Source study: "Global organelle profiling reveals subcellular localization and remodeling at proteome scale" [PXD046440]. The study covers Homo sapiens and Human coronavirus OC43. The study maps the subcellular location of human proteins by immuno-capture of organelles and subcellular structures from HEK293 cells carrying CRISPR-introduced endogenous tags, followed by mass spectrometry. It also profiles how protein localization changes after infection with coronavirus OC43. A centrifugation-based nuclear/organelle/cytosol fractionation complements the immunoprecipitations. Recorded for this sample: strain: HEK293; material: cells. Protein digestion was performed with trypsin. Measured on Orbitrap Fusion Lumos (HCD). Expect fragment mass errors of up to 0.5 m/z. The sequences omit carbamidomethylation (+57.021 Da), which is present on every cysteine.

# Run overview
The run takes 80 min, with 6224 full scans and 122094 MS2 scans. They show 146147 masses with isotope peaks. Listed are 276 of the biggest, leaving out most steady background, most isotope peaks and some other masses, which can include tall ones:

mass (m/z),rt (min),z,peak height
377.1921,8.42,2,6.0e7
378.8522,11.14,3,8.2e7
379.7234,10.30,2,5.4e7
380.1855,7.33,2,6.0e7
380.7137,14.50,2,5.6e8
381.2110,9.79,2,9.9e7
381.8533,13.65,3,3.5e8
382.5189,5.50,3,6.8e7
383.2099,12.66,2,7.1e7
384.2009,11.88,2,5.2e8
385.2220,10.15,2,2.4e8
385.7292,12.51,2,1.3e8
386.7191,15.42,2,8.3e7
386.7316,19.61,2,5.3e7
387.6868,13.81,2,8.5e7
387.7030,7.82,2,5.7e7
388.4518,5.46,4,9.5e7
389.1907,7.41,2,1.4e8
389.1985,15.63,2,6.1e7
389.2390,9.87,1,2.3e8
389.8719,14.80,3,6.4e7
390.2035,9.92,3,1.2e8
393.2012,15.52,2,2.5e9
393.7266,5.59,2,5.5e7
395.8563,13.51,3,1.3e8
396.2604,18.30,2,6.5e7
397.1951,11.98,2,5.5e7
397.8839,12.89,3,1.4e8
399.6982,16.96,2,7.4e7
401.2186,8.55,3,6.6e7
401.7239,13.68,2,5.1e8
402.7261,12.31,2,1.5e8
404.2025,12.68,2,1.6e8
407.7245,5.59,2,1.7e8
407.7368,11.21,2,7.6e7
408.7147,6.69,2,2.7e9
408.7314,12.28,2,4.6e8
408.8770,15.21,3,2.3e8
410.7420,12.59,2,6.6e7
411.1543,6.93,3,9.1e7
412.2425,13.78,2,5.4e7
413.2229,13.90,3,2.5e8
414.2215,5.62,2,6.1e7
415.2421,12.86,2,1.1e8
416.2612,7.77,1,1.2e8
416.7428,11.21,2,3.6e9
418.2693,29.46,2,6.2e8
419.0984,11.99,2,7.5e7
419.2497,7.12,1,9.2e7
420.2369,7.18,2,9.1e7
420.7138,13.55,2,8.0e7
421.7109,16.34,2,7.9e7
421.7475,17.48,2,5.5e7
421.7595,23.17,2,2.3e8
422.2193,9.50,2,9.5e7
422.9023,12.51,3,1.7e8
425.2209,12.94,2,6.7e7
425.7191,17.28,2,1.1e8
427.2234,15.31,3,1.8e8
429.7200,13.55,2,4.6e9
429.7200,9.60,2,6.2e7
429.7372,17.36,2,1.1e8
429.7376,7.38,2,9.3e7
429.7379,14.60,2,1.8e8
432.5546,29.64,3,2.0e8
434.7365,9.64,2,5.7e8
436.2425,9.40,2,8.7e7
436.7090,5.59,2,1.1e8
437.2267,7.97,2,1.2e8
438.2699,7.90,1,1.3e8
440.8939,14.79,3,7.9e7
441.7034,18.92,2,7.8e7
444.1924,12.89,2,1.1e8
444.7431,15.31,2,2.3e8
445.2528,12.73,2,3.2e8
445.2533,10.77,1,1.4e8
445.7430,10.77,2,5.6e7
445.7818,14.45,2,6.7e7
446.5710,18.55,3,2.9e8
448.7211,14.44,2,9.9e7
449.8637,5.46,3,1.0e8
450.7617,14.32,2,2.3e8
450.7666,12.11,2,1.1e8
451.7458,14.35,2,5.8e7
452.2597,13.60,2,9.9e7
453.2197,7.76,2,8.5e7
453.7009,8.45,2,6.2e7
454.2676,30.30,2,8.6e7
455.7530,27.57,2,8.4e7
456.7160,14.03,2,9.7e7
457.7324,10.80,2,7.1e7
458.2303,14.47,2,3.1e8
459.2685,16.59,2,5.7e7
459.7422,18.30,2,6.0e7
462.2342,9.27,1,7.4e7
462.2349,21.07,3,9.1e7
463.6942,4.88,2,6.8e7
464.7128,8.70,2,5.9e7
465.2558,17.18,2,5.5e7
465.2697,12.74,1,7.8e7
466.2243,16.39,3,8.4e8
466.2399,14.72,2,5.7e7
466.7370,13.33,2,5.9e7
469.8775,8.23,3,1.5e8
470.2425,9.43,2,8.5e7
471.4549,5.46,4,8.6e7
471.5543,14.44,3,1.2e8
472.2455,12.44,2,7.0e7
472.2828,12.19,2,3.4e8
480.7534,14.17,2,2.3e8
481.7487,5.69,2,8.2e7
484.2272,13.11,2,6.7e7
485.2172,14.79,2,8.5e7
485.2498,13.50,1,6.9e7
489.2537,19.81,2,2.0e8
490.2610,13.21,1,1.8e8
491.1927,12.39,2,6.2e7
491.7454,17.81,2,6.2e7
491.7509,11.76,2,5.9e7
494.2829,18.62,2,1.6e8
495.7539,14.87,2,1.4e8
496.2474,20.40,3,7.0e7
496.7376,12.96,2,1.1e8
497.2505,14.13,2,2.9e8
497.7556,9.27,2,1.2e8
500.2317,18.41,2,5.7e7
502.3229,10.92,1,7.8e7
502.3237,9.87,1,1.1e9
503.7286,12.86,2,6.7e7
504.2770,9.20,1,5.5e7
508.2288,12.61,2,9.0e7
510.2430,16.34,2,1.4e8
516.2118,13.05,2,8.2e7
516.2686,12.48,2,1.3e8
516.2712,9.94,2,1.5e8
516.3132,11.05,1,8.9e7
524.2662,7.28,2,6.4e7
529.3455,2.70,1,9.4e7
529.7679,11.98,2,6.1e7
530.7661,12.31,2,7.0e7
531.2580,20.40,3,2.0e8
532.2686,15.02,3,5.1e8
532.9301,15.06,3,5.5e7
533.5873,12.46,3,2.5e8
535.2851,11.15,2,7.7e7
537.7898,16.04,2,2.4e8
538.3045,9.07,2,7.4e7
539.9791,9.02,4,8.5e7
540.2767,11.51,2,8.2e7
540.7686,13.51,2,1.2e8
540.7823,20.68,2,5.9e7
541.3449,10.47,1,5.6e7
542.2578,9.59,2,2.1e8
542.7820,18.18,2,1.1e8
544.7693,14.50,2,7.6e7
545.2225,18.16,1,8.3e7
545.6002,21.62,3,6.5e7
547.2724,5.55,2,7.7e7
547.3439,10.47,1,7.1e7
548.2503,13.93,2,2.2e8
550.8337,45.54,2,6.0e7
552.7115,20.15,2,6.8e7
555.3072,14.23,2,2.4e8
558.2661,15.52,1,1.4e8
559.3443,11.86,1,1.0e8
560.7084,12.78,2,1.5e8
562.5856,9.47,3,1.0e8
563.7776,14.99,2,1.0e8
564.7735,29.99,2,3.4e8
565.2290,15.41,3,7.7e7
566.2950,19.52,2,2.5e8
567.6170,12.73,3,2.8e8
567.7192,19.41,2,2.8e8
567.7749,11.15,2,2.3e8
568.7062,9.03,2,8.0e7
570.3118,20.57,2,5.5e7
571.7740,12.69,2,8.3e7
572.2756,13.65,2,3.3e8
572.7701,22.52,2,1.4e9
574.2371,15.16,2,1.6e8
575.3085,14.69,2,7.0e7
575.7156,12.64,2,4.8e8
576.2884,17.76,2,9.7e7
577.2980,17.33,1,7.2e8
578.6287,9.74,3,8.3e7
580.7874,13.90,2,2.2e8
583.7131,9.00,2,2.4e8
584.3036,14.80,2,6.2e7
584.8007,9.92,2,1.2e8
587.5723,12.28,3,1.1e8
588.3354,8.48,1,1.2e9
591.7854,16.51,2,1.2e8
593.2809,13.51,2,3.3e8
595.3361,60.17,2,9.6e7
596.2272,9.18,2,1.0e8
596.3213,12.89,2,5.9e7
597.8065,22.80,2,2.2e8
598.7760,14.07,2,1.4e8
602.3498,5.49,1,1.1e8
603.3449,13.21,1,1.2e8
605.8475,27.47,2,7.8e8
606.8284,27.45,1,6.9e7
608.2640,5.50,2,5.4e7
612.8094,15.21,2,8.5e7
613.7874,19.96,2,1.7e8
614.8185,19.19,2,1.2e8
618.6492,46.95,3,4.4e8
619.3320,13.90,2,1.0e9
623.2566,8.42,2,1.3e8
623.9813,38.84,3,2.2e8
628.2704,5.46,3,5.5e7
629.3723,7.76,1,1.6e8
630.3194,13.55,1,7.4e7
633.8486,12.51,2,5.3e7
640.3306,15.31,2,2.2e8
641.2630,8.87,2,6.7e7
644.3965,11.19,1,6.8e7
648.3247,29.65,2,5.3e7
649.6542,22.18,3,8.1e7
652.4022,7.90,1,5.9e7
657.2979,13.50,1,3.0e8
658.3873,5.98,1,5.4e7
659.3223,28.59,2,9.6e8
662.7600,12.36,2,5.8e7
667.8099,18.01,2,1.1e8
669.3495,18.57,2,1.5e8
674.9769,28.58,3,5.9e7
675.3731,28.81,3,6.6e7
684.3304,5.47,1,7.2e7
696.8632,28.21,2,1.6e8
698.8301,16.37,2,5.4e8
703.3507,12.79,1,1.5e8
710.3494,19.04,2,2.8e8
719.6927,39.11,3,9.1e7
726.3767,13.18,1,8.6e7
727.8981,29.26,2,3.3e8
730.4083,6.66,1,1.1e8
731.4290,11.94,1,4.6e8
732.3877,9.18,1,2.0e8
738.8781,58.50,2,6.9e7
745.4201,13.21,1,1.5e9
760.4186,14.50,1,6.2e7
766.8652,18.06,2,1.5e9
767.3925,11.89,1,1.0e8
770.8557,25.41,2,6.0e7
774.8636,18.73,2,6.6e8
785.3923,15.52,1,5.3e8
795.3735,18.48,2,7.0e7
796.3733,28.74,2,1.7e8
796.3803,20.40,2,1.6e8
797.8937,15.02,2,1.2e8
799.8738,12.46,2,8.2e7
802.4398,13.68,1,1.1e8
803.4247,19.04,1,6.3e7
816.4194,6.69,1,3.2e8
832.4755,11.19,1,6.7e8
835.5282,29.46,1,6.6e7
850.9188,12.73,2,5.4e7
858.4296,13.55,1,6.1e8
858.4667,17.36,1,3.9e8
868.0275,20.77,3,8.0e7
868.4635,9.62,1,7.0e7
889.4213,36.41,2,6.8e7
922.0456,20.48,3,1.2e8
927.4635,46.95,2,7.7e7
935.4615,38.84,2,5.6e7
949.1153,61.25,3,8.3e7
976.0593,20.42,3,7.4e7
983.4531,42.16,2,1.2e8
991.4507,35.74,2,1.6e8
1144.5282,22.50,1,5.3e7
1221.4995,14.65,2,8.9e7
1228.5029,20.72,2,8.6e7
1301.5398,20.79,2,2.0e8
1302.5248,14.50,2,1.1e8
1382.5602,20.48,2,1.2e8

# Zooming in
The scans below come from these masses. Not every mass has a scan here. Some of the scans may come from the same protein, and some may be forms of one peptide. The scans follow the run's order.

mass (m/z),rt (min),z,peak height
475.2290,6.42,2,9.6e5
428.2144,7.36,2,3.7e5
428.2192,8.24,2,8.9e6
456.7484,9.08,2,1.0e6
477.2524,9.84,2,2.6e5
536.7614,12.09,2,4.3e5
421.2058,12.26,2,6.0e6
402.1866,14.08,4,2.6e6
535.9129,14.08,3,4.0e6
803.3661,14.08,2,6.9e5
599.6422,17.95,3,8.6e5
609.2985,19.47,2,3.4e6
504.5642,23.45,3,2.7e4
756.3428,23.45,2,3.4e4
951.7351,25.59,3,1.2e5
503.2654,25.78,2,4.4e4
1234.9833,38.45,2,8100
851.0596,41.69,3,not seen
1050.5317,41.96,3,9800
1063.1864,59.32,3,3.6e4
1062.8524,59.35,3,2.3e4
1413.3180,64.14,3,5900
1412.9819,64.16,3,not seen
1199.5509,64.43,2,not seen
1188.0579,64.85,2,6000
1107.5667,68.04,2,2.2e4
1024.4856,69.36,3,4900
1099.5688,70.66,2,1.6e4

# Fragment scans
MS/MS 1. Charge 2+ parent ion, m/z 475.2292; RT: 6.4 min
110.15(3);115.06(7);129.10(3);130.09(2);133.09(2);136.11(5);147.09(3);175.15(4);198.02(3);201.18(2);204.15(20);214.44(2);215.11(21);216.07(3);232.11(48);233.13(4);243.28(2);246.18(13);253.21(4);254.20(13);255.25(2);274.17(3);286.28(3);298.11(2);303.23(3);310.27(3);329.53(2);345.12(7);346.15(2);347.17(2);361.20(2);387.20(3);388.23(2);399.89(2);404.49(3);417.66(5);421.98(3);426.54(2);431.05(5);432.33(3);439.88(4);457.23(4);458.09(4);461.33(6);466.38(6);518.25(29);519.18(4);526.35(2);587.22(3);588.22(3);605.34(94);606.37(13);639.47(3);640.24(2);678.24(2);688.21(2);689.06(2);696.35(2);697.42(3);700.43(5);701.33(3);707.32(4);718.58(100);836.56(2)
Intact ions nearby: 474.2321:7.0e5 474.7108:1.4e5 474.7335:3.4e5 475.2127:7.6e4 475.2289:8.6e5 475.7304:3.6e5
Possible identities:
1. ACLSGGTQR, 0.99
From: Man(5)GlcNAc(2)-PP-dolichol translocation protein RFT1 (RFT1, Q96AA3)
Peak annotations: 718.58 [y7]; 605.34 [y6]; 232.11 [b2]; 518.25 [y5]; 215.11 [b2-NH3]; 204.15 [a2]; 606.37 [y6 isotope]; 345.12 [b3]; 461.33 [y4]; 700.43 [y7-H2O]; 175.15 [y1]; 519.18 [y5 isotope]; 432.33 [b4]; 387.20 [y3-NH3]; 303.23 [y2]; 286.28 [y2-NH3]

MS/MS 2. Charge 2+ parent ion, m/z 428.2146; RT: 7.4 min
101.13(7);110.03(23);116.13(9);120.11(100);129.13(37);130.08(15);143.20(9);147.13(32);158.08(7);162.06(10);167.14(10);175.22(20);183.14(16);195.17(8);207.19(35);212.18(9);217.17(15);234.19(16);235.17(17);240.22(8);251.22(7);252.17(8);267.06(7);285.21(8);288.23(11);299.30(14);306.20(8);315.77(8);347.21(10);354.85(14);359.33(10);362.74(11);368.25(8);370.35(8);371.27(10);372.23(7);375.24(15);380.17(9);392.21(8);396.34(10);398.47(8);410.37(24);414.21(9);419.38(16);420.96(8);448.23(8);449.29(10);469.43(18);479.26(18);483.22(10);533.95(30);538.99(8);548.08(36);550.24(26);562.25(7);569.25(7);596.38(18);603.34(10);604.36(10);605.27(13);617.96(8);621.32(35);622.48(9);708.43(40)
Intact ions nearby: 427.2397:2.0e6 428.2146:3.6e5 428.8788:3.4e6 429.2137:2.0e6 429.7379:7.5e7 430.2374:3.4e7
Possible identities:
1. FSAASSASK, 0.99
From: M-phase phosphoprotein 9 (MPHOSPH9, Q99550)
Peak annotations: 708.43 [y8]; 129.13 [y1-H2O]; 207.19 [a2]; 621.32 [y7]; 147.13 [y1]; 550.24 [y6]; 479.26 [y5]; 235.17 [b2]; 234.19 [y2]; 419.38 [parent-H2O 2+]; 217.17 [y2-NH3 or b2-H2O]; 375.24 [y4-NH3]; 354.85 [y8 2+]; 288.23 [b3-H2O or y3-NH3]; 604.36 [y7-NH3 or b7-H2O]; 603.34 [y7-H2O]; 622.48 [y7 isotope]; 240.22 [y5 2+]; 306.20 [b3]; 392.21 [y4]

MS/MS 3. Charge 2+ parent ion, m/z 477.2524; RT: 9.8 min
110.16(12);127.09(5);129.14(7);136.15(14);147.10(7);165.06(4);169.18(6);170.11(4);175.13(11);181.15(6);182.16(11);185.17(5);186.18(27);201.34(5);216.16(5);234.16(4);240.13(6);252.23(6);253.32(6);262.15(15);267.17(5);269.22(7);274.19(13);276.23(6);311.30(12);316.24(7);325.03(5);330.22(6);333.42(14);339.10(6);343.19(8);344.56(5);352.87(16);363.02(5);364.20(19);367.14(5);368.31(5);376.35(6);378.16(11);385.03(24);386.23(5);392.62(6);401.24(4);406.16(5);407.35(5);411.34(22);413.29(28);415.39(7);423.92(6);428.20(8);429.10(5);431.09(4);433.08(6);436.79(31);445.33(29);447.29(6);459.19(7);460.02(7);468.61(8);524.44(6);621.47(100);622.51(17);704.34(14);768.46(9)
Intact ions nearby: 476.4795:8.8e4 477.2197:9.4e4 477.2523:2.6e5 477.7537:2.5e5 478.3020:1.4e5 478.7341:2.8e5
Possible identities:
1. ANM[Oxidation]PLHVR, 0.99
From: Partitioning defective 3 homolog (PARD3, Q8TEW0)
Peak annotations: 621.47 [y5]; 413.29 [b4-NH3]; 186.18 [b2]; 385.03 [y6 2+]; 411.34 [y3]; 622.51 [y5 isotope]; 274.19 [y2]; 110.16 [immonium H]; 311.30 [y5 2+]; 175.13 [y1]; 768.46 [y6]; 316.24 [b3-NH3]; 169.18 [b2-NH3]; 524.44 [y4]

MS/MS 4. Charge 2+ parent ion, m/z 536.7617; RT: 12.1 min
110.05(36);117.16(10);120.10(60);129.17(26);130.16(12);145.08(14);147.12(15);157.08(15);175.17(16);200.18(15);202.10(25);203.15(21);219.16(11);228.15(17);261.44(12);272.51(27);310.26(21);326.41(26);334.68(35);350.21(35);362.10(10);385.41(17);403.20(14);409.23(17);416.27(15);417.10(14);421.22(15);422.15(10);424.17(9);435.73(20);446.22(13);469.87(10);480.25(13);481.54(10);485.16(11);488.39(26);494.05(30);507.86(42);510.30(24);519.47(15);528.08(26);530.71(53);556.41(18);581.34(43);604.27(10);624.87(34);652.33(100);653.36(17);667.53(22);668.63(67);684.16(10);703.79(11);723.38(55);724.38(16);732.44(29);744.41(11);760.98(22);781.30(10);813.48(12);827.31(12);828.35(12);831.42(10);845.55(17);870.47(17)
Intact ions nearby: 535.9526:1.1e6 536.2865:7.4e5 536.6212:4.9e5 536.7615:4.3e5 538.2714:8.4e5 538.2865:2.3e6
Possible identities:
1. SDFAAATHPR, 0.99
From: M-phase phosphoprotein 9 (MPHOSPH9, Q99550)
Peak annotations: 652.33 [y6]; 120.10 [immonium F]; 723.38 [y7]; 581.34 [y5]; 110.05 [immonium H]; 350.21 [b3]; 510.30 [y4]; 435.73 [y8 2+]; 870.47 [y8]; 409.23 [y3]; 653.36 [y6 isotope]; 724.38 [y7 isotope]; 175.17 [y1]; 421.22 [b4]; 157.08 [y1-H2O]; 403.20 [b4-H2O]

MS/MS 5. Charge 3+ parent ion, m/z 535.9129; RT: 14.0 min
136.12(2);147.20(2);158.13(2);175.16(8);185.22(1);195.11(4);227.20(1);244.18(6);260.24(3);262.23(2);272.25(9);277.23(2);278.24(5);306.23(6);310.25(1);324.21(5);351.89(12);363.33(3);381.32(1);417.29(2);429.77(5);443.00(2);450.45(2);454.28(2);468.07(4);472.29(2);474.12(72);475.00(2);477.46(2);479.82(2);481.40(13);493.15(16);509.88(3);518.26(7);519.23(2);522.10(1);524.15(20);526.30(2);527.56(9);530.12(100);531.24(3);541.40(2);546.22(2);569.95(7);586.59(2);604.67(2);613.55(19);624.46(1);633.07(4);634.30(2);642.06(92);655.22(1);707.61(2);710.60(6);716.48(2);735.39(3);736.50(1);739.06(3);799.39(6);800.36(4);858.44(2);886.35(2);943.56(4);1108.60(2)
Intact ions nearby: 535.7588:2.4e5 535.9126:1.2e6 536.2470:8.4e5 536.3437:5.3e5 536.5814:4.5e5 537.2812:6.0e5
Possible identities:
1. EGHGSSSFDRELER, 0.99
From: Pre-mRNA-splicing factor 38B (PRPF38B, Q5VTL8)
Peak annotations: 530.12 [parent-H2O 3+]; 642.06 [y11 2+]; 474.12 [y12 3+]; 613.55 [y10 2+]; 493.15 [y13 3+]; 351.89 [y5 2+]; 175.16 [y1]; 569.95 [y9 2+]; 306.23 [b3-H2O]; 710.60 [y12 2+]; 799.39 [y6-H2O]; 324.21 [b3]; 278.24 [b6 2+]; 468.07 [b5]; 739.06 [y13 2+]; 716.48 [b13 2+]; 546.22 [y4]; 526.30 [y8 2+]

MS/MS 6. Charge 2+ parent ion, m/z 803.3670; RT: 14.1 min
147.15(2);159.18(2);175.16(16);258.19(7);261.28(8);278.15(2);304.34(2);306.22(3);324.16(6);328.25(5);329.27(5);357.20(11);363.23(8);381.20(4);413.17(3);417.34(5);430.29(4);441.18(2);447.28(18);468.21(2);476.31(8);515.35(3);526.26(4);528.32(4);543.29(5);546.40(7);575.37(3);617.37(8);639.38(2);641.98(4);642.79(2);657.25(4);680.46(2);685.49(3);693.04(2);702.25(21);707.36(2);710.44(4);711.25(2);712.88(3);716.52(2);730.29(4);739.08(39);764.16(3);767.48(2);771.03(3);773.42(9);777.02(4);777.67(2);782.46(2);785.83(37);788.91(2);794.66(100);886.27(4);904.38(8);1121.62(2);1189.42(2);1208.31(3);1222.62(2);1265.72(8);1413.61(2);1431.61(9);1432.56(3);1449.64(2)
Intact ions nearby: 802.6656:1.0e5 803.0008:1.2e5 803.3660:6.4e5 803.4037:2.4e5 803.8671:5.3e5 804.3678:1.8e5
Same neutral mass as scan 5, in a different charge state and at about the same time. Recurring here: scan 5's b3, b5, y1, y4, y8 2+, y11 2+, y12 2+ and y13 2+.
Possible identities:
1. EGHGSSSFDRELER, 0.99
From: Pre-mRNA-splicing factor 38B (PRPF38B, Q5VTL8)
Peak annotations: 794.66 [parent-H2O 2+]; 739.08 [y13 2+]; 702.25 [y5]; 175.16 [y1]; 1431.61 [b13]; 363.23 [b4-H2O]; 904.38 [b9]; 546.40 [y4]; 324.16 [b3]; 417.34 [y3]; 526.26 [y8 2+]; 641.98 [y11 2+]; 710.44 [y12 2+]; 528.32 [y4-H2O]; 886.27 [b9-H2O]; 381.20 [b4]; 685.49 [y5-NH3]; 306.22 [b3-H2O]; 1432.56 [b13 isotope]; 159.18 [a2]; 468.21 [b5]; 1121.62 [y9-NH3]; 1189.42 [b11]; 304.34 [y2]; 1413.61 [b13-H2O]

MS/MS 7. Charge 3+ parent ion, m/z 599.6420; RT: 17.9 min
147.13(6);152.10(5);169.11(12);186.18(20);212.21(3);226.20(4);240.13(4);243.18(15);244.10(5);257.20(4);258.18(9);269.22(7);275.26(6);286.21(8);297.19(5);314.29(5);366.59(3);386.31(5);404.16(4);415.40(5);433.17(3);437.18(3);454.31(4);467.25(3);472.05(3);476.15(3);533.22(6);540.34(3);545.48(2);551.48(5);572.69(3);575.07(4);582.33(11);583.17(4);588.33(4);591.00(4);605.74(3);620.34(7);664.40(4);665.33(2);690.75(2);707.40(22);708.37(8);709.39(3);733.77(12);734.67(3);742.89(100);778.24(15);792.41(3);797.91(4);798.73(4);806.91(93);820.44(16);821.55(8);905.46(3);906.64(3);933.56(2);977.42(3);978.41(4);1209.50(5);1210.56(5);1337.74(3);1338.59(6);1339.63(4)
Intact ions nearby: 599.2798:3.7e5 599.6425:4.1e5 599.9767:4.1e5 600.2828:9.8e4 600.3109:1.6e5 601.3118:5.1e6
Possible identities:
1. GQGAPAREPIISSEEQK, 0.99
From: Cilia- and flagella-associated protein 298 (CFAP298, P57076)
Peak annotations: 806.91 [y15 2+]; 707.40 [y6]; 186.18 [b2]; 820.44 [y7]; 778.24 [y14 2+]; 243.18 [b3]; 733.77 [y13-H2O 2+ or y13-NH3 2+]; 169.11 [b2-NH3]; 258.18 [y2-NH3]; 708.37 [y6 isotope]; 821.55 [y7 isotope]; 286.21 [a4]; 620.34 [y5]; 275.26 [y2]; 147.13 [y1]; 297.19 [b4-NH3]; 314.29 [b4]; 386.31 [y3-H2O]; 226.20 [b3-NH3]; 257.20 [y2-H2O]; 454.31 [a6]; 467.25 [y8 2+]; 933.56 [y8]

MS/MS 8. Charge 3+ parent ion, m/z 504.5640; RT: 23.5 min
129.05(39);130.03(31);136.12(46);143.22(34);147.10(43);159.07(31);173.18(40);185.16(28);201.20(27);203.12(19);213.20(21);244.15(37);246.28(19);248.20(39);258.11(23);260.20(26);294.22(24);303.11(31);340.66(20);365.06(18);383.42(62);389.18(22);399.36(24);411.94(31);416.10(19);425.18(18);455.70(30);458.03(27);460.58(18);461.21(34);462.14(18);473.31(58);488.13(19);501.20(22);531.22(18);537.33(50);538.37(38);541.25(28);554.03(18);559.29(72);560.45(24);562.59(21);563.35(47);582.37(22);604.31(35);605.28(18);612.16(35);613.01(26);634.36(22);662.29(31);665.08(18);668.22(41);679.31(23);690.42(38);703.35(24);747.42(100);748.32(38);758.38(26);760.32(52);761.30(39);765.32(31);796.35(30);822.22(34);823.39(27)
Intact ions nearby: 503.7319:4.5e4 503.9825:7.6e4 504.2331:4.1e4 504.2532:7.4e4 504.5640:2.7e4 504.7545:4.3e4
Possible identities:
1. TRAETMGPMGWM[Oxidation]K, 0.98
From: Protein POLR1D, isoform 2 (POLR1D, P0DPB5)
Peak annotations: 747.42 [b7]; 559.29 [b5]; 383.42 [y6 2+]; 537.33 [y4]; 147.10 [y1]; 668.22 [y5]; 690.42 [b6]; 748.32 [b7 isotope]; 822.22 [y7]; 159.07 [immonium W]; 411.94 [y7 2+]; 765.32 [y6]; 541.25 [b5-H2O]; 294.22 [y2]; 560.45 [b5 isotope]; 258.11 [b2]; 488.13 [b9 2+]

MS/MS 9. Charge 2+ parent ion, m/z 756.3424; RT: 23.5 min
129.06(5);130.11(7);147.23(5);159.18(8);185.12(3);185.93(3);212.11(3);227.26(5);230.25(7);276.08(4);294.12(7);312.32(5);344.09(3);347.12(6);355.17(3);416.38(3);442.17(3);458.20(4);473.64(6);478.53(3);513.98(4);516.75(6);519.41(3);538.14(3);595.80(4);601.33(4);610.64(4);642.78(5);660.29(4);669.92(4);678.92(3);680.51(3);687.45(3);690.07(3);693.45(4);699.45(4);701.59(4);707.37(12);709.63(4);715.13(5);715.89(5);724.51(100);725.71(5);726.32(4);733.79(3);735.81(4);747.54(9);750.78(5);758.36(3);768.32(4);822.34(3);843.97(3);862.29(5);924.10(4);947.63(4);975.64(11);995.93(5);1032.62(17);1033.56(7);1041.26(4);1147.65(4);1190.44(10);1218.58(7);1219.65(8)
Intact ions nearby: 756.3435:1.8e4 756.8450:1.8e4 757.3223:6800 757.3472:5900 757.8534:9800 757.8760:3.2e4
Possible identities:
1. TRAETMGPMGWM[Oxidation]K, 0.99
From: Protein POLR1D, isoform 2 (POLR1D, P0DPB5)
Peak annotations: 1032.62 [b10]; 975.64 [b9]; 159.18 [immonium W]; 1218.58 [b11]; 1033.56 [b10 isotope]; 230.25 [a2]; 312.32 [b3-NH3]; 147.23 [y1]

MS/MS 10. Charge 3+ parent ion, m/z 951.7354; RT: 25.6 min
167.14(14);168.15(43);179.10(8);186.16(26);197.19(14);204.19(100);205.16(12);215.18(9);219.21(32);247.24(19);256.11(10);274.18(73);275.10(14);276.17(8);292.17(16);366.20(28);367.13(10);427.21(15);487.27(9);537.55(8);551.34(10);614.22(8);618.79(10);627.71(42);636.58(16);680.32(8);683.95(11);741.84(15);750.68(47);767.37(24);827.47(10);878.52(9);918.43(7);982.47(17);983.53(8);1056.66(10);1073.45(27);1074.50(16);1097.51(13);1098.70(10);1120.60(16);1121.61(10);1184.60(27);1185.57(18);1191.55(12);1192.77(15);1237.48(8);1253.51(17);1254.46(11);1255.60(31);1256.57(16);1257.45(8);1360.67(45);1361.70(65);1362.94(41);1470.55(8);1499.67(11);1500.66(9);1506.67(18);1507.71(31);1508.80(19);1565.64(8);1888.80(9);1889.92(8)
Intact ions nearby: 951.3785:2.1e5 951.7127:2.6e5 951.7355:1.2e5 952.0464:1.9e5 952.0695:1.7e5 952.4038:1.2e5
Possible identities:
1. FVENGCHDNPTLDVASDSQSEM[Oxidation]QEK, 0.99
From: Podocalyxin-like protein 2 (PODXL2, Q9NZ53)
Peak annotations: 274.18 [b5 2+]; 750.68 [b13 2+]; 219.21 [a2]; 1255.60 [y11]; 1184.60 [y10]; 1073.45 [b9]; 767.37 [y6]; 247.24 [b2]; 1185.57 [y10 isotope]; 1253.51 [b11-H2O]; 982.47 [y8]; 1074.50 [b9 isotope]; 1256.57 [y11 isotope]; 636.58 [b11 2+]; 1097.51 [y9]; 1254.46 [b11-H2O isotope]; 683.95 [b12-H2O 2+]; 1499.67 [b13]; 551.34 [y4]; 1098.70 [y9 isotope]; 1500.66 [b13 isotope]; 1237.48 [y11-H2O]; 983.53 [y8 isotope]; 537.55 [b9 2+]; 680.32 [y5]

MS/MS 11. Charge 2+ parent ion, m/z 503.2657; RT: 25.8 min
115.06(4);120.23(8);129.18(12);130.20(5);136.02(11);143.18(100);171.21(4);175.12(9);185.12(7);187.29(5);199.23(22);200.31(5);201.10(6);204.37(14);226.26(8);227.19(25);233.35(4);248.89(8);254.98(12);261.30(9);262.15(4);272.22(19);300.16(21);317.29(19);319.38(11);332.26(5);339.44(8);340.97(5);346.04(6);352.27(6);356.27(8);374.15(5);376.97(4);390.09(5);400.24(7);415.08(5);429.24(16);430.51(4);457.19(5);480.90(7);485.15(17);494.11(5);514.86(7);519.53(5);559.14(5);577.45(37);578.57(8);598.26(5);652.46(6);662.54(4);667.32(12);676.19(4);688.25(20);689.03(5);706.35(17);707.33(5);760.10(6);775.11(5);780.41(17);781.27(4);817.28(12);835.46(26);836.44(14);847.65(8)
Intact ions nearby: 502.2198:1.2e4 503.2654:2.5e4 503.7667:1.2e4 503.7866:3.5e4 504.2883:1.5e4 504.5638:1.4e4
Possible identities:
1. EGLEIM[Oxidation]IGK, 0.35
2. something unlisted, 0.65
From: Ubiquitin carboxyl-terminal hydrolase CYLD (CYLD, Q9NQC7), if the peptide is right
Peak annotations: 577.45 [y5]; 300.16 [b3]; 317.29 [y3]; 272.22 [a3]; 706.35 [y6]; 429.24 [b4]; 204.37 [y2]; 129.18 [y1-H2O]; 578.57 [y5 isotope]; 707.33 [y6 isotope]

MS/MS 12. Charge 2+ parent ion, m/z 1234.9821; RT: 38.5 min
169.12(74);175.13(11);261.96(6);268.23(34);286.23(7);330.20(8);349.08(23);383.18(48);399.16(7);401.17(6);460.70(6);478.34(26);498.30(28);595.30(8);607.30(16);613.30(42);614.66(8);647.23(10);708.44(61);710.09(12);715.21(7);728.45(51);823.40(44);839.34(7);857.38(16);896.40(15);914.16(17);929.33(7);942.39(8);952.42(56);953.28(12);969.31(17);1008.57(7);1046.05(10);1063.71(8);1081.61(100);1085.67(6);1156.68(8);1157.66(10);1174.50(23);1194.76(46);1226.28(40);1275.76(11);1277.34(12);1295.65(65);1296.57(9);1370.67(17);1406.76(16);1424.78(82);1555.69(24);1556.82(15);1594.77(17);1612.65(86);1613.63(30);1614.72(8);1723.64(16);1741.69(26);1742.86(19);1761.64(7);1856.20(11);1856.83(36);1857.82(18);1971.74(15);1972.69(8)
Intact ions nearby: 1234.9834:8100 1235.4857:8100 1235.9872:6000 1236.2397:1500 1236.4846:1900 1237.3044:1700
Possible identities:
1. PAVDDDDEGMETLEEDTEESSR, 0.99
From: Partitioning defective 3 homolog (PARD3, Q8TEW0)
Peak annotations: 1081.61 [y9]; 1612.65 [y14]; 1424.78 [y12]; 169.12 [b2]; 1295.65 [y11]; 708.44 [y6]; 952.42 [y8]; 728.45 [b7]; 383.18 [b4]; 1194.76 [y10]; 823.40 [y7]; 613.30 [b6]; 1226.28 [parent-H2O 2+]; 1856.83 [y16]; 268.23 [b3]; 1613.63 [y14 isotope]; 498.30 [b5]; 478.34 [y4]; 1741.69 [y15]; 1555.69 [y13]; 1174.50 [b11]; 349.08 [y3]; 1742.86 [y15 isotope]; 1857.82 [y16 isotope]; 914.16 [b9]; 1370.67 [b13-H2O]; 1594.77 [y14-H2O]; 857.38 [b8]; 607.30 [y5]; 1723.64 [y15-H2O]; 1406.76 [y12-H2O]; 896.40 [b9-H2O]; 1556.82 [y13 isotope]; 1971.74 [y17]; 953.28 [y8 isotope]; 175.13 [y1]; 1275.76 [b12]; 1296.57 [y11 isotope]; 1972.69 [y17 isotope]; 1063.71 [y9-H2O]; 595.30 [b6-H2O]; 839.34 [b8-H2O]; 929.33 [y16 2+]; 1761.64 [b16]; 261.96 [y2]

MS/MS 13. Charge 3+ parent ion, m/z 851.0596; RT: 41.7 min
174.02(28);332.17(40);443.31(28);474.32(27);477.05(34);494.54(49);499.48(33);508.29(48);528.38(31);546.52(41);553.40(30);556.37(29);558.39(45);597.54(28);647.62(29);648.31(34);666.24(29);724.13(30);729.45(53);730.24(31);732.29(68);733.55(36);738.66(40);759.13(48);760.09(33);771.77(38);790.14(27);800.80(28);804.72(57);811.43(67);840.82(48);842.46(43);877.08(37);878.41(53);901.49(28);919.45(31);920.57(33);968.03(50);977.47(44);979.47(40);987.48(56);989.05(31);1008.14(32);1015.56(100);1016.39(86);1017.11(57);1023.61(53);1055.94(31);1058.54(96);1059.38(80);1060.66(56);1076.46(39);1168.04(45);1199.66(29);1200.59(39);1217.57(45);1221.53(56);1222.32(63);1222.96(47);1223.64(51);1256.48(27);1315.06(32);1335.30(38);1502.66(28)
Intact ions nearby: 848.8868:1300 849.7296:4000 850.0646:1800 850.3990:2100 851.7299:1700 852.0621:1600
Possible identities:
1. RLEENDDDAYLN[Deamidated]SPWADNTALK, 0.50
2. RLEENDDDAYLNSPWADN[Deamidated]TALK, 0.10
3. RLEENDDDAYLNSPWADNTALK picked at isotope +1, 0.10
4. something unlisted, 0.30
From: Cilia- and flagella-associated protein 298 (CFAP298, P57076), if the peptide is right
Peak annotations (top candidate): 1015.56 [y9]; 1058.54 [b9]; 1059.38 [b9 isotope]; 732.29 [y7]; 987.48 [b8]; 1060.66 [b18 2+]; 1221.53 [b10]; 840.82 [y15 2+]; 508.29 [y9 2+]; 1217.57 [y11]; 546.52 [y5]; 528.38 [b4]; 666.24 [y12 2+]; 1199.66 [y11-H2O]; 901.49 [y8-NH3 or b15-H2O 2+]

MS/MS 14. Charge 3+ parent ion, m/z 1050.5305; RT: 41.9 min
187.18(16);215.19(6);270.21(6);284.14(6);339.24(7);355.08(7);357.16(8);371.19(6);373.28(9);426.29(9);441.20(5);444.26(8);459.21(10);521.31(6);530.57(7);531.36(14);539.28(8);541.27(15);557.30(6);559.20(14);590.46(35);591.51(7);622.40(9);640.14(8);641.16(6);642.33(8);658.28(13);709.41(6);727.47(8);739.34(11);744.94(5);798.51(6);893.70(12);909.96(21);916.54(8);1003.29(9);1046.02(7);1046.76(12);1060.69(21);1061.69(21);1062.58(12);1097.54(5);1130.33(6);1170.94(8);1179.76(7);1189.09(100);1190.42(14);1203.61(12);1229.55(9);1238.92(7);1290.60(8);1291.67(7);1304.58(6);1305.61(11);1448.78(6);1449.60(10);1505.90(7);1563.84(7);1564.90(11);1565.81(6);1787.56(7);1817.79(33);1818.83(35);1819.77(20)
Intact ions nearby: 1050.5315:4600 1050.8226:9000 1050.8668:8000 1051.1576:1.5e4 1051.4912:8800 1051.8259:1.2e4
Possible identities:
1. KPTPIQLN[Deamidated]PAPDGSAVNGTSSAETNLEALQK, 0.45
2. KPTPIQ[Deamidated]LNPAPDGSAVNGTSSAETNLEALQK, 0.35
3. something unlisted, 0.20
From: Dual specificity mitogen-activated protein kinase kinase 1 (MAP2K1, Q02750), if the peptide is right
Peak annotations (top candidate): 531.36 [b10 2+]; 559.20 [y10 2+]; 893.70 [b8]; 1203.61 [y11]; 459.21 [y4]; 1290.60 [y12]; 916.54 [y8]; 1291.67 [y12 isotope]; 709.41 [b14 2+]; 371.19 [y3-NH3]; 798.51 [y7-NH3]; 1448.78 [y14]; 441.20 [y4-H2O]; 744.94 [b15 2+]

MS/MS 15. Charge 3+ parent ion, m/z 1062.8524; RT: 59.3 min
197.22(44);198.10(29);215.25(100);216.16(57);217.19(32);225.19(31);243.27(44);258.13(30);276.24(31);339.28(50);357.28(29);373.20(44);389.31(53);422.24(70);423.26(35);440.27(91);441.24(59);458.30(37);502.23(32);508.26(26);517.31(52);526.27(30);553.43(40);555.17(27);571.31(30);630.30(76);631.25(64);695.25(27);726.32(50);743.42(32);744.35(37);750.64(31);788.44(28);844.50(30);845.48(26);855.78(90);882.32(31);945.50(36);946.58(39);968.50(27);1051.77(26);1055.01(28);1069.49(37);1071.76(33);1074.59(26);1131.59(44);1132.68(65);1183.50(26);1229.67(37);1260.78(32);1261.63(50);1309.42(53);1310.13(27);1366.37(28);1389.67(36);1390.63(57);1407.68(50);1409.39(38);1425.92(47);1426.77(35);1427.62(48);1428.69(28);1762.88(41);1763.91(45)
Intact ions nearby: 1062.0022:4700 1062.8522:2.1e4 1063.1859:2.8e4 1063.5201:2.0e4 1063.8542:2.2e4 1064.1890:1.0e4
Possible identities:
1. ELNTLCSELHVEPFQEEGETTILQLEK, 0.99
From: Protein regulator of cytokinesis 1 (PRC1, O43663)
Peak annotations: 215.25 [a2]; 440.27 [b4-H2O]; 630.30 [y5]; 389.31 [y3]; 517.31 [y4]; 243.27 [b2]; 1131.59 [y10]; 458.30 [b4]; 945.50 [y8]; 1389.67 [y12]; 743.42 [y6]; 1260.78 [y11]; 276.24 [y2]; 225.19 [b2-H2O]; 844.50 [y7]; 571.31 [b5]; 258.13 [y2-H2O]; 357.28 [b3]; 1055.01 [y18-H2O 2+]; 695.25 [y12 2+]; 1074.59 [y9]

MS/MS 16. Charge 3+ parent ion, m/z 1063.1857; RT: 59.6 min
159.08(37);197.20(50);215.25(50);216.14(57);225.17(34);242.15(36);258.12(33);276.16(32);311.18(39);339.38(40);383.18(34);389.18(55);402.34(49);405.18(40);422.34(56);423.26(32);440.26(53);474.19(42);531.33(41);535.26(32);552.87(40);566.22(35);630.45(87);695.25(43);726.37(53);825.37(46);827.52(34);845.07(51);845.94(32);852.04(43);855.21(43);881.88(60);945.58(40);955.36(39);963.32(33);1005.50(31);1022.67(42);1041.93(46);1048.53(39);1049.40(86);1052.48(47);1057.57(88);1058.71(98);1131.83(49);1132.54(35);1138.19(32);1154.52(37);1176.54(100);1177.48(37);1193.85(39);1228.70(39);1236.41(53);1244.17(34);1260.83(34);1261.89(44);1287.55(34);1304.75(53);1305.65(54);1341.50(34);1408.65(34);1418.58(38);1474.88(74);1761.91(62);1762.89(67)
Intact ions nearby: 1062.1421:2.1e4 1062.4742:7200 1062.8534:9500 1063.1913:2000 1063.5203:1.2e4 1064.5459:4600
Possible identities:
1. ELNTLCSELHVEPFQEEGETTILQLEK picked at isotope +1, 0.80
2. ELNTLCSELHVEPFQ[Deamidated]EEGETTILQLEK, 0.05
From: Protein regulator of cytokinesis 1 (PRC1, O43663)
Peak annotations (top candidate): 630.45 [y5]; 1762.89 [y15 isotope]; 1761.91 [y15]; 881.88 [y15 2+]; 389.18 [y3]; 215.25 [a2]; 1131.83 [y10]; 945.58 [y8]; 1228.70 [y21 2+]; 1260.83 [y11]; 276.16 [y2]

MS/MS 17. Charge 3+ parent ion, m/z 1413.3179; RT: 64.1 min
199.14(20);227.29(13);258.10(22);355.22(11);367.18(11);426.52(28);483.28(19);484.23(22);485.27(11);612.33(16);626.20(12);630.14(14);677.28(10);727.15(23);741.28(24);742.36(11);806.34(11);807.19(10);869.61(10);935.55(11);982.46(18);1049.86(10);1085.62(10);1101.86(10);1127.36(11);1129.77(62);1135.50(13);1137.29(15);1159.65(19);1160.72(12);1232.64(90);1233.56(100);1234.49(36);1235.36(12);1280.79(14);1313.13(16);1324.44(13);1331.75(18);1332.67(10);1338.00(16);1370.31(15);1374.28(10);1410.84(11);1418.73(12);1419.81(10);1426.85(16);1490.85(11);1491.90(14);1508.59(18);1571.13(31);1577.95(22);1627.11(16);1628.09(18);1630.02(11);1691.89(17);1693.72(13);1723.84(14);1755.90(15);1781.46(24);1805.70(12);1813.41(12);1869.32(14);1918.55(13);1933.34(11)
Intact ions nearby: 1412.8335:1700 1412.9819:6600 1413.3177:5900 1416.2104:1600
Possible identities:
1. LLQEQDQELCEILCM[Oxidation]PHYDIDSASVPSLEELN[Deamidated]QFR picked at isotope +1, 0.65
2. LLQEQDQELCEILCM[Oxidation]PHYDIDSASVPSLEELNQ[Deamidated]FR picked at isotope +1, 0.20
3. something unlisted, 0.15
From: Protein regulator of cytokinesis 1 (PRC1, O43663)
Peak annotations (top candidate): 1233.56 [y10]; 1232.64 [y21 2+]; 1234.49 [y10 isotope]; 1571.13 [y26 2+]; 484.23 [b4]; 199.14 [a2]; 1159.65 [y20 2+]; 1691.89 [y28 2+]; 1627.11 [y27 2+]; 612.33 [b5]; 1313.13 [y22 2+]; 1755.90 [y29 2+]; 1813.41 [y30 2+]; 1933.34 [y32-NH3 2+ or y32-H2O 2+]; 355.22 [b3]; 1490.85 [y25 2+ or y13]; 1332.67 [y11]; 1374.28 [b22 2+]

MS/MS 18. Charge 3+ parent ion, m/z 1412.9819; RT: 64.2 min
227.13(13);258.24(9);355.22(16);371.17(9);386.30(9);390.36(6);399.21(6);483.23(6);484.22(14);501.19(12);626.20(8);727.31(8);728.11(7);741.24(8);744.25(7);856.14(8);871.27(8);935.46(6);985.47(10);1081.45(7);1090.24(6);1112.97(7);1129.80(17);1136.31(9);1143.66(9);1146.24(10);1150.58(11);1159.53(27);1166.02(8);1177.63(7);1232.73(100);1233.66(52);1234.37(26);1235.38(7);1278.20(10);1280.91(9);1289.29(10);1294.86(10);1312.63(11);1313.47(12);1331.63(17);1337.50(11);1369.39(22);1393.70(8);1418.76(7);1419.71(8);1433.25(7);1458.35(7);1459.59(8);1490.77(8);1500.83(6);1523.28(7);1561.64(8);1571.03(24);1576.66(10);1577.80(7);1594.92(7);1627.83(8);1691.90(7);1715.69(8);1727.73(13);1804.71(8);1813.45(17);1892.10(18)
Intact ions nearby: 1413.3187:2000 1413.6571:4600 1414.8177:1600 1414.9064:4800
Possible identities:
1. LLQEQDQ[Deamidated]ELCEILCM[Oxidation]PHYDIDSASVPSLEELNQFR, 0.85
2. LLQEQ[Deamidated]DQELCEILCM[Oxidation]PHYDIDSASVPSLEELNQFR, 0.10
From: Protein regulator of cytokinesis 1 (PRC1, O43663)
Peak annotations (top candidate): 1232.73 [y21 2+ or y10]; 1159.53 [b18 2+ or y20 2+]; 1369.39 [y23 2+ or y34-H2O 3+]; 1331.63 [y11]; 1813.45 [y30 2+]; 355.22 [b3]; 484.22 [b4]; 227.13 [b2]; 1312.63 [y22 2+]; 985.47 [b8]; 1576.66 [y14]; 1294.86 [y32 3+]; 727.31 [b6]; 1691.90 [y15]; 1577.80 [y14 isotope]; 1418.76 [y12]; 1081.45 [b9-NH3]; 935.46 [y7]; 1500.83 [b12]

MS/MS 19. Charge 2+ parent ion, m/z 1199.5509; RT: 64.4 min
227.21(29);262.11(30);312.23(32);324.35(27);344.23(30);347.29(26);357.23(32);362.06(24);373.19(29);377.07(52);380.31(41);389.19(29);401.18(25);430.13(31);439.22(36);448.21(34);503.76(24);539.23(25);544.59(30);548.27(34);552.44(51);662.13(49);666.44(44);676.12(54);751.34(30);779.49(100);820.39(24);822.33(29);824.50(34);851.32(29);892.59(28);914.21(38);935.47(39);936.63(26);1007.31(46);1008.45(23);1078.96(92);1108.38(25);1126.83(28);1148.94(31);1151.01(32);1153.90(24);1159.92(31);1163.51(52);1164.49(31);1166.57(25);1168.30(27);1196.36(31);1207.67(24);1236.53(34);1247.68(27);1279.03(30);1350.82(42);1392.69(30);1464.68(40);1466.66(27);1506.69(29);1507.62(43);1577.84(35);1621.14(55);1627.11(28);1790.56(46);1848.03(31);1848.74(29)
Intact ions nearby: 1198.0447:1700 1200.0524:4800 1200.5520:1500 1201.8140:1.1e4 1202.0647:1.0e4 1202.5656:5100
Possible identities:
1. LEHGDGGILDLDDILCDVADDK, 0.99
From: Partitioning defective 3 homolog (PARD3, Q8TEW0)
Peak annotations: 779.49 [b8]; 1078.96 [y20 2+]; 676.12 [b13 2+]; 377.07 [y3]; 1163.51 [y10]; 552.44 [b5]; 662.13 [y6]; 1007.31 [b10]; 666.44 [b7]; 1350.82 [b13]; 380.31 [b3]; 935.47 [y8]; 448.21 [y4]; 1164.49 [y10 isotope]; 262.11 [y2]; 751.34 [a8]; 822.33 [y7]; 1506.69 [y13]; 892.59 [b9]; 1126.83 [b21 2+]; 936.63 [y8 isotope]; 1207.67 [a12]; 362.06 [b3-H2O]; 1008.45 [b10 isotope]

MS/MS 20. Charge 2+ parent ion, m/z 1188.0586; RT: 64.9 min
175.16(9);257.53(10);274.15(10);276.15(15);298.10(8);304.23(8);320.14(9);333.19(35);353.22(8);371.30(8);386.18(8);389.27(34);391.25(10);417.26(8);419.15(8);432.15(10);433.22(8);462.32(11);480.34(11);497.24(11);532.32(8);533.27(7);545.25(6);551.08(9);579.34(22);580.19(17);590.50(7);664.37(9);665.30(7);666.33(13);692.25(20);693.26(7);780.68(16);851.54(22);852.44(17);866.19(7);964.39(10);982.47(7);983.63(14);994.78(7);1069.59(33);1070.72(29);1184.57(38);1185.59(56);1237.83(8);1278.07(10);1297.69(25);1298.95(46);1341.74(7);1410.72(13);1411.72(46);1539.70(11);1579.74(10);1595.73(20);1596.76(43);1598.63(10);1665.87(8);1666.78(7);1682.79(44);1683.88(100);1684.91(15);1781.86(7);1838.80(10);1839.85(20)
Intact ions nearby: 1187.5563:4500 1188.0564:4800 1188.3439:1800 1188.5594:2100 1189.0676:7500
Possible identities:
1. LCDFGVSGQLIDSMANSFVGTR picked at isotope +1, 0.80
2. LCDFGVSGQ[Deamidated]LIDSMANSFVGTR, 0.05
3. something unlisted, 0.15
From: Dual specificity mitogen-activated protein kinase kinase 1 (MAP2K1, Q02750) (or a close relative)
Peak annotations (top candidate): 1682.79 [y16]; 1184.57 [y11]; 333.19 [y3]; 389.27 [b3]; 1069.59 [y10]; 1297.69 [y12]; 851.54 [y8]; 579.34 [y5]; 1595.73 [y15]; 692.25 [b6]; 276.15 [y2]; 666.33 [y6]; 1410.72 [y13]; 964.39 [b9]; 274.15 [b2]; 1838.80 [y18]; 432.15 [y4]; 664.37 [a6]; 175.16 [y1]; 371.30 [b3-H2O]; 1665.87 [y16-NH3]; 982.47 [y9]; 1666.78 [y16-NH3 isotope]; 693.26 [b6 isotope]; 1781.86 [y17]

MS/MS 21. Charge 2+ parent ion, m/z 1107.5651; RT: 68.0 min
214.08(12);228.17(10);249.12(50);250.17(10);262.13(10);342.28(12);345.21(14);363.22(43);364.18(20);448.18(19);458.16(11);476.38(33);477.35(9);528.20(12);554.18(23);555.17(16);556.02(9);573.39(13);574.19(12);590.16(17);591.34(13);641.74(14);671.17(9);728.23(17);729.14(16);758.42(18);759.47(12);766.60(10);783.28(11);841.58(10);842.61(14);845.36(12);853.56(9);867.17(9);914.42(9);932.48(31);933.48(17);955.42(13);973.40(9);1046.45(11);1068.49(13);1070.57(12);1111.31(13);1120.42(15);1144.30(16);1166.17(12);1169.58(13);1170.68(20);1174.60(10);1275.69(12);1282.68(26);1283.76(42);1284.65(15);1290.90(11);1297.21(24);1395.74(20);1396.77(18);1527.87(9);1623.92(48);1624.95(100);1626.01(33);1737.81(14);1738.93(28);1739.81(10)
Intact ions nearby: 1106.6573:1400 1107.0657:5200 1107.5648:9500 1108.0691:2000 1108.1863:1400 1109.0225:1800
Possible identities:
1. TM[Oxidation]NLN[Deamidated]PMILTNILSSPYFK, 0.90
From: Pre-mRNA-splicing factor 38B (PRPF38B, Q5VTL8)
Peak annotations: 249.12 [b2]; 1623.92 [y14]; 363.22 [b3]; 476.38 [b4]; 932.48 [b8]; 1738.93 [y15]; 1282.68 [y11]; 554.18 [y4]; 1395.74 [y12]; 448.18 [a4]; 1396.77 [y12 isotope]; 933.48 [b8 isotope]; 728.23 [y6]; 345.21 [b3-H2O]; 573.39 [b5-H2O]; 1068.49 [y9]; 1169.58 [y10]; 458.16 [b4-H2O]; 841.58 [y7]; 671.17 [b6-NH3]; 477.35 [b4 isotope]; 914.42 [b8-H2O]

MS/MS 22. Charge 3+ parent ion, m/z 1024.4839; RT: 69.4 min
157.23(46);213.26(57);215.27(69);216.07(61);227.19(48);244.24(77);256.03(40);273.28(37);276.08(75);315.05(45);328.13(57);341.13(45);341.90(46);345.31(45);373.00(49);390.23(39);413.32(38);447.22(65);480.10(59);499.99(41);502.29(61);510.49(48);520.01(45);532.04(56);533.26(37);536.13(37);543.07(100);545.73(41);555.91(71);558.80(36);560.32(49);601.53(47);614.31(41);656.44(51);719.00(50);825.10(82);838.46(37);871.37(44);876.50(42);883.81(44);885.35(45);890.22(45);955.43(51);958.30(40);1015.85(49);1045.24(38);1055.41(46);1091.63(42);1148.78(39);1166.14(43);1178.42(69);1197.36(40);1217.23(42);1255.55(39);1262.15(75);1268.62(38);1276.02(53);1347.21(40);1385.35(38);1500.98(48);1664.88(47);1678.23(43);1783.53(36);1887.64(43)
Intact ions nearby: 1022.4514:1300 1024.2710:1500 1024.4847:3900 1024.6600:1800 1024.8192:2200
Possible identities:
1. SPFDIVGSSDN[Deamidated]PDQNTEDYLFQVILEK, 0.25
2. SPFDIVGSSDNPDQ[Deamidated]NTEDYLFQVILEK, 0.20
3. SPFDIVGSSDNPDQN[Deamidated]TEDYLFQVILEK, 0.20
4. SPFDIVGSSDNPDQNTEDYLFQVILEK picked at isotope +1, 0.10
5. something unlisted, 0.25
From: Protein kinase C iota type (PRKCI, P41743), if the peptide is right
Peak annotations (top candidate): 276.08 [y2]; 1178.42 [y20 2+]; 447.22 [b4]; 502.29 [y4]; 560.32 [b5]; 601.53 [y5]; 157.23 [a2]; 876.50 [y7]; 1091.63 [y18 2+]; 838.46 [b16 2+]

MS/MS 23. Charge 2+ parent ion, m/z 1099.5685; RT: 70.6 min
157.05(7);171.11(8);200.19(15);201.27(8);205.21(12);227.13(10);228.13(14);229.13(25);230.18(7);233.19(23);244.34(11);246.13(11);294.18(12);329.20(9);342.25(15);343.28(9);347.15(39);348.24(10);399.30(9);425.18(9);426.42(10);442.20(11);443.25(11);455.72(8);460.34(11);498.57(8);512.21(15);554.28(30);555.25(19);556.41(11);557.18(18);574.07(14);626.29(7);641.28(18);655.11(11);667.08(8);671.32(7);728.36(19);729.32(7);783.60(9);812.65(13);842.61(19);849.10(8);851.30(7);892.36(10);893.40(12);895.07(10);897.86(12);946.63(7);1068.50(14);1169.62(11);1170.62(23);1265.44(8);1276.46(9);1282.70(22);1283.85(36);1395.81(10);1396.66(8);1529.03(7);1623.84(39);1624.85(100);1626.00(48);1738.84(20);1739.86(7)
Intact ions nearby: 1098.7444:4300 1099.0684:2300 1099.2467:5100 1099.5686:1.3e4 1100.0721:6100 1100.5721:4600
Possible identities:
1. TMNLNPMILTNILSSPYFK picked at isotope +1, 0.65
2. TMNLNPMILTN[Deamidated]ILSSPYFK, 0.15
3. something unlisted, 0.20
From: Pre-mRNA-splicing factor 38B (PRPF38B, Q5VTL8), if the peptide is right
Peak annotations (top candidate): 347.15 [b3]; 1623.84 [y14]; 554.28 [y4]; 233.19 [b2]; 1282.70 [y11]; 728.36 [y6]; 557.18 [b5-NH3]; 641.28 [y5]; 1068.50 [y9]; 812.65 [y14 2+]; 294.18 [y2]; 205.21 [a2]; 460.34 [b4]; 442.20 [b4-H2O]; 1169.62 [y10]; 1395.81 [y12]; 329.20 [b3-H2O]; 1396.66 [y12 isotope]; 729.32 [y6 isotope]; 671.32 [b6]

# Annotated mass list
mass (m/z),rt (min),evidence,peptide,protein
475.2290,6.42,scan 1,ACLSGGTQR,RFT1
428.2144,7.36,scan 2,FSAASSASK,MPHOSPH9
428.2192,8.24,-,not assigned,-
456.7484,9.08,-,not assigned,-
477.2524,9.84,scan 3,ANM[Oxidation]PLHVR,PARD3
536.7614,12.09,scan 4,SDFAAATHPR,MPHOSPH9
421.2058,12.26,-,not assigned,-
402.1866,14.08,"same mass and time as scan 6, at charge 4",EGHGSSSFDRELER,PRPF38B
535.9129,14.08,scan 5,EGHGSSSFDRELER,PRPF38B
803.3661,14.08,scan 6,EGHGSSSFDRELER,PRPF38B
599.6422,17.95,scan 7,GQGAPAREPIISSEEQK,CFAP298
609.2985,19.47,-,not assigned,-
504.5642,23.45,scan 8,TRAETMGPMGWM[Oxidation]K,POLR1D
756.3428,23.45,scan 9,TRAETMGPMGWM[Oxidation]K,POLR1D
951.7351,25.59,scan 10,FVENGCHDNPTLDVASDSQSEM[Oxidation]QEK,PODXL2
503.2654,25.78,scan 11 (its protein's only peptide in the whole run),EGLEIM[Oxidation]IGK (only a guess),"CYLD, if the peptide is right (rests on one peptide)"
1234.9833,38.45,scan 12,PAVDDDDEGMETLEEDTEESSR,PARD3
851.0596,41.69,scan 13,RLEENDDDAYLN[Deamidated]SPWADNTALK (uncertain),"CFAP298, if the peptide is right"
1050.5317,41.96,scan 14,KPTPIQLN[Deamidated]PAPDGSAVNGTSSAETNLEALQK (only a guess),"MAP2K1, if the peptide is right"
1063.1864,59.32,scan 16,ELNTLCSELHVEPFQEEGETTILQLEK picked at isotope +1 (uncertain),PRC1
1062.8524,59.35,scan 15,ELNTLCSELHVEPFQEEGETTILQLEK,PRC1
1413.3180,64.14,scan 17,LLQEQDQELCEILCM[Oxidation]PHYDIDSASVPSLEELN[Deamidated]QFR picked at isotope +1 (uncertain),PRC1
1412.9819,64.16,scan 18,LLQEQDQ[Deamidated]ELCEILCM[Oxidation]PHYDIDSASVPSLEELNQFR (site uncertain),PRC1
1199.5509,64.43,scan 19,LEHGDGGILDLDDILCDVADDK,PARD3
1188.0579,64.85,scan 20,LCDFGVSGQLIDSMANSFVGTR picked at isotope +1 (uncertain),MAP2K1 (or a close relative)
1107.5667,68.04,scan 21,TM[Oxidation]NLN[Deamidated]PMILTNILSSPYFK,PRPF38B
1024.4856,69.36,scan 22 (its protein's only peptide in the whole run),SPFDIVGSSDN[Deamidated]PDQNTEDYLFQVILEK (only a guess),"PRKCI, if the peptide is right (rests on one peptide)"
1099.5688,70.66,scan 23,TMNLNPMILTNILSSPYFK picked at isotope +1 (uncertain),"PRPF38B, if the peptide is right"

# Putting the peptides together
- Scans 2 and 4: 2 peptides of M-phase phosphoprotein 9 (MPHOSPH9, Q99550). These scans cover residues 333-342 and 682-690 of its 1183 residues.
- Scans 3, 12 and 19: 3 peptides of Partitioning defective 3 homolog (PARD3, Q8TEW0). These scans cover residues 51-72, 134-141 and 936-957 of its 1356 residues.
- Scans 5, 6 and 21: 2 peptides of Pre-mRNA-splicing factor 38B (PRPF38B, Q5VTL8). These scans cover residues 55-73 and 284-297 of its 546 residues. Scan 23 may belong here too.
- Scans 15, 16, 17 and 18: 2 peptides of Protein regulator of cytokinesis 1 (PRC1, O43663). These scans cover residues 75-101 and 123-157 of its 620 residues.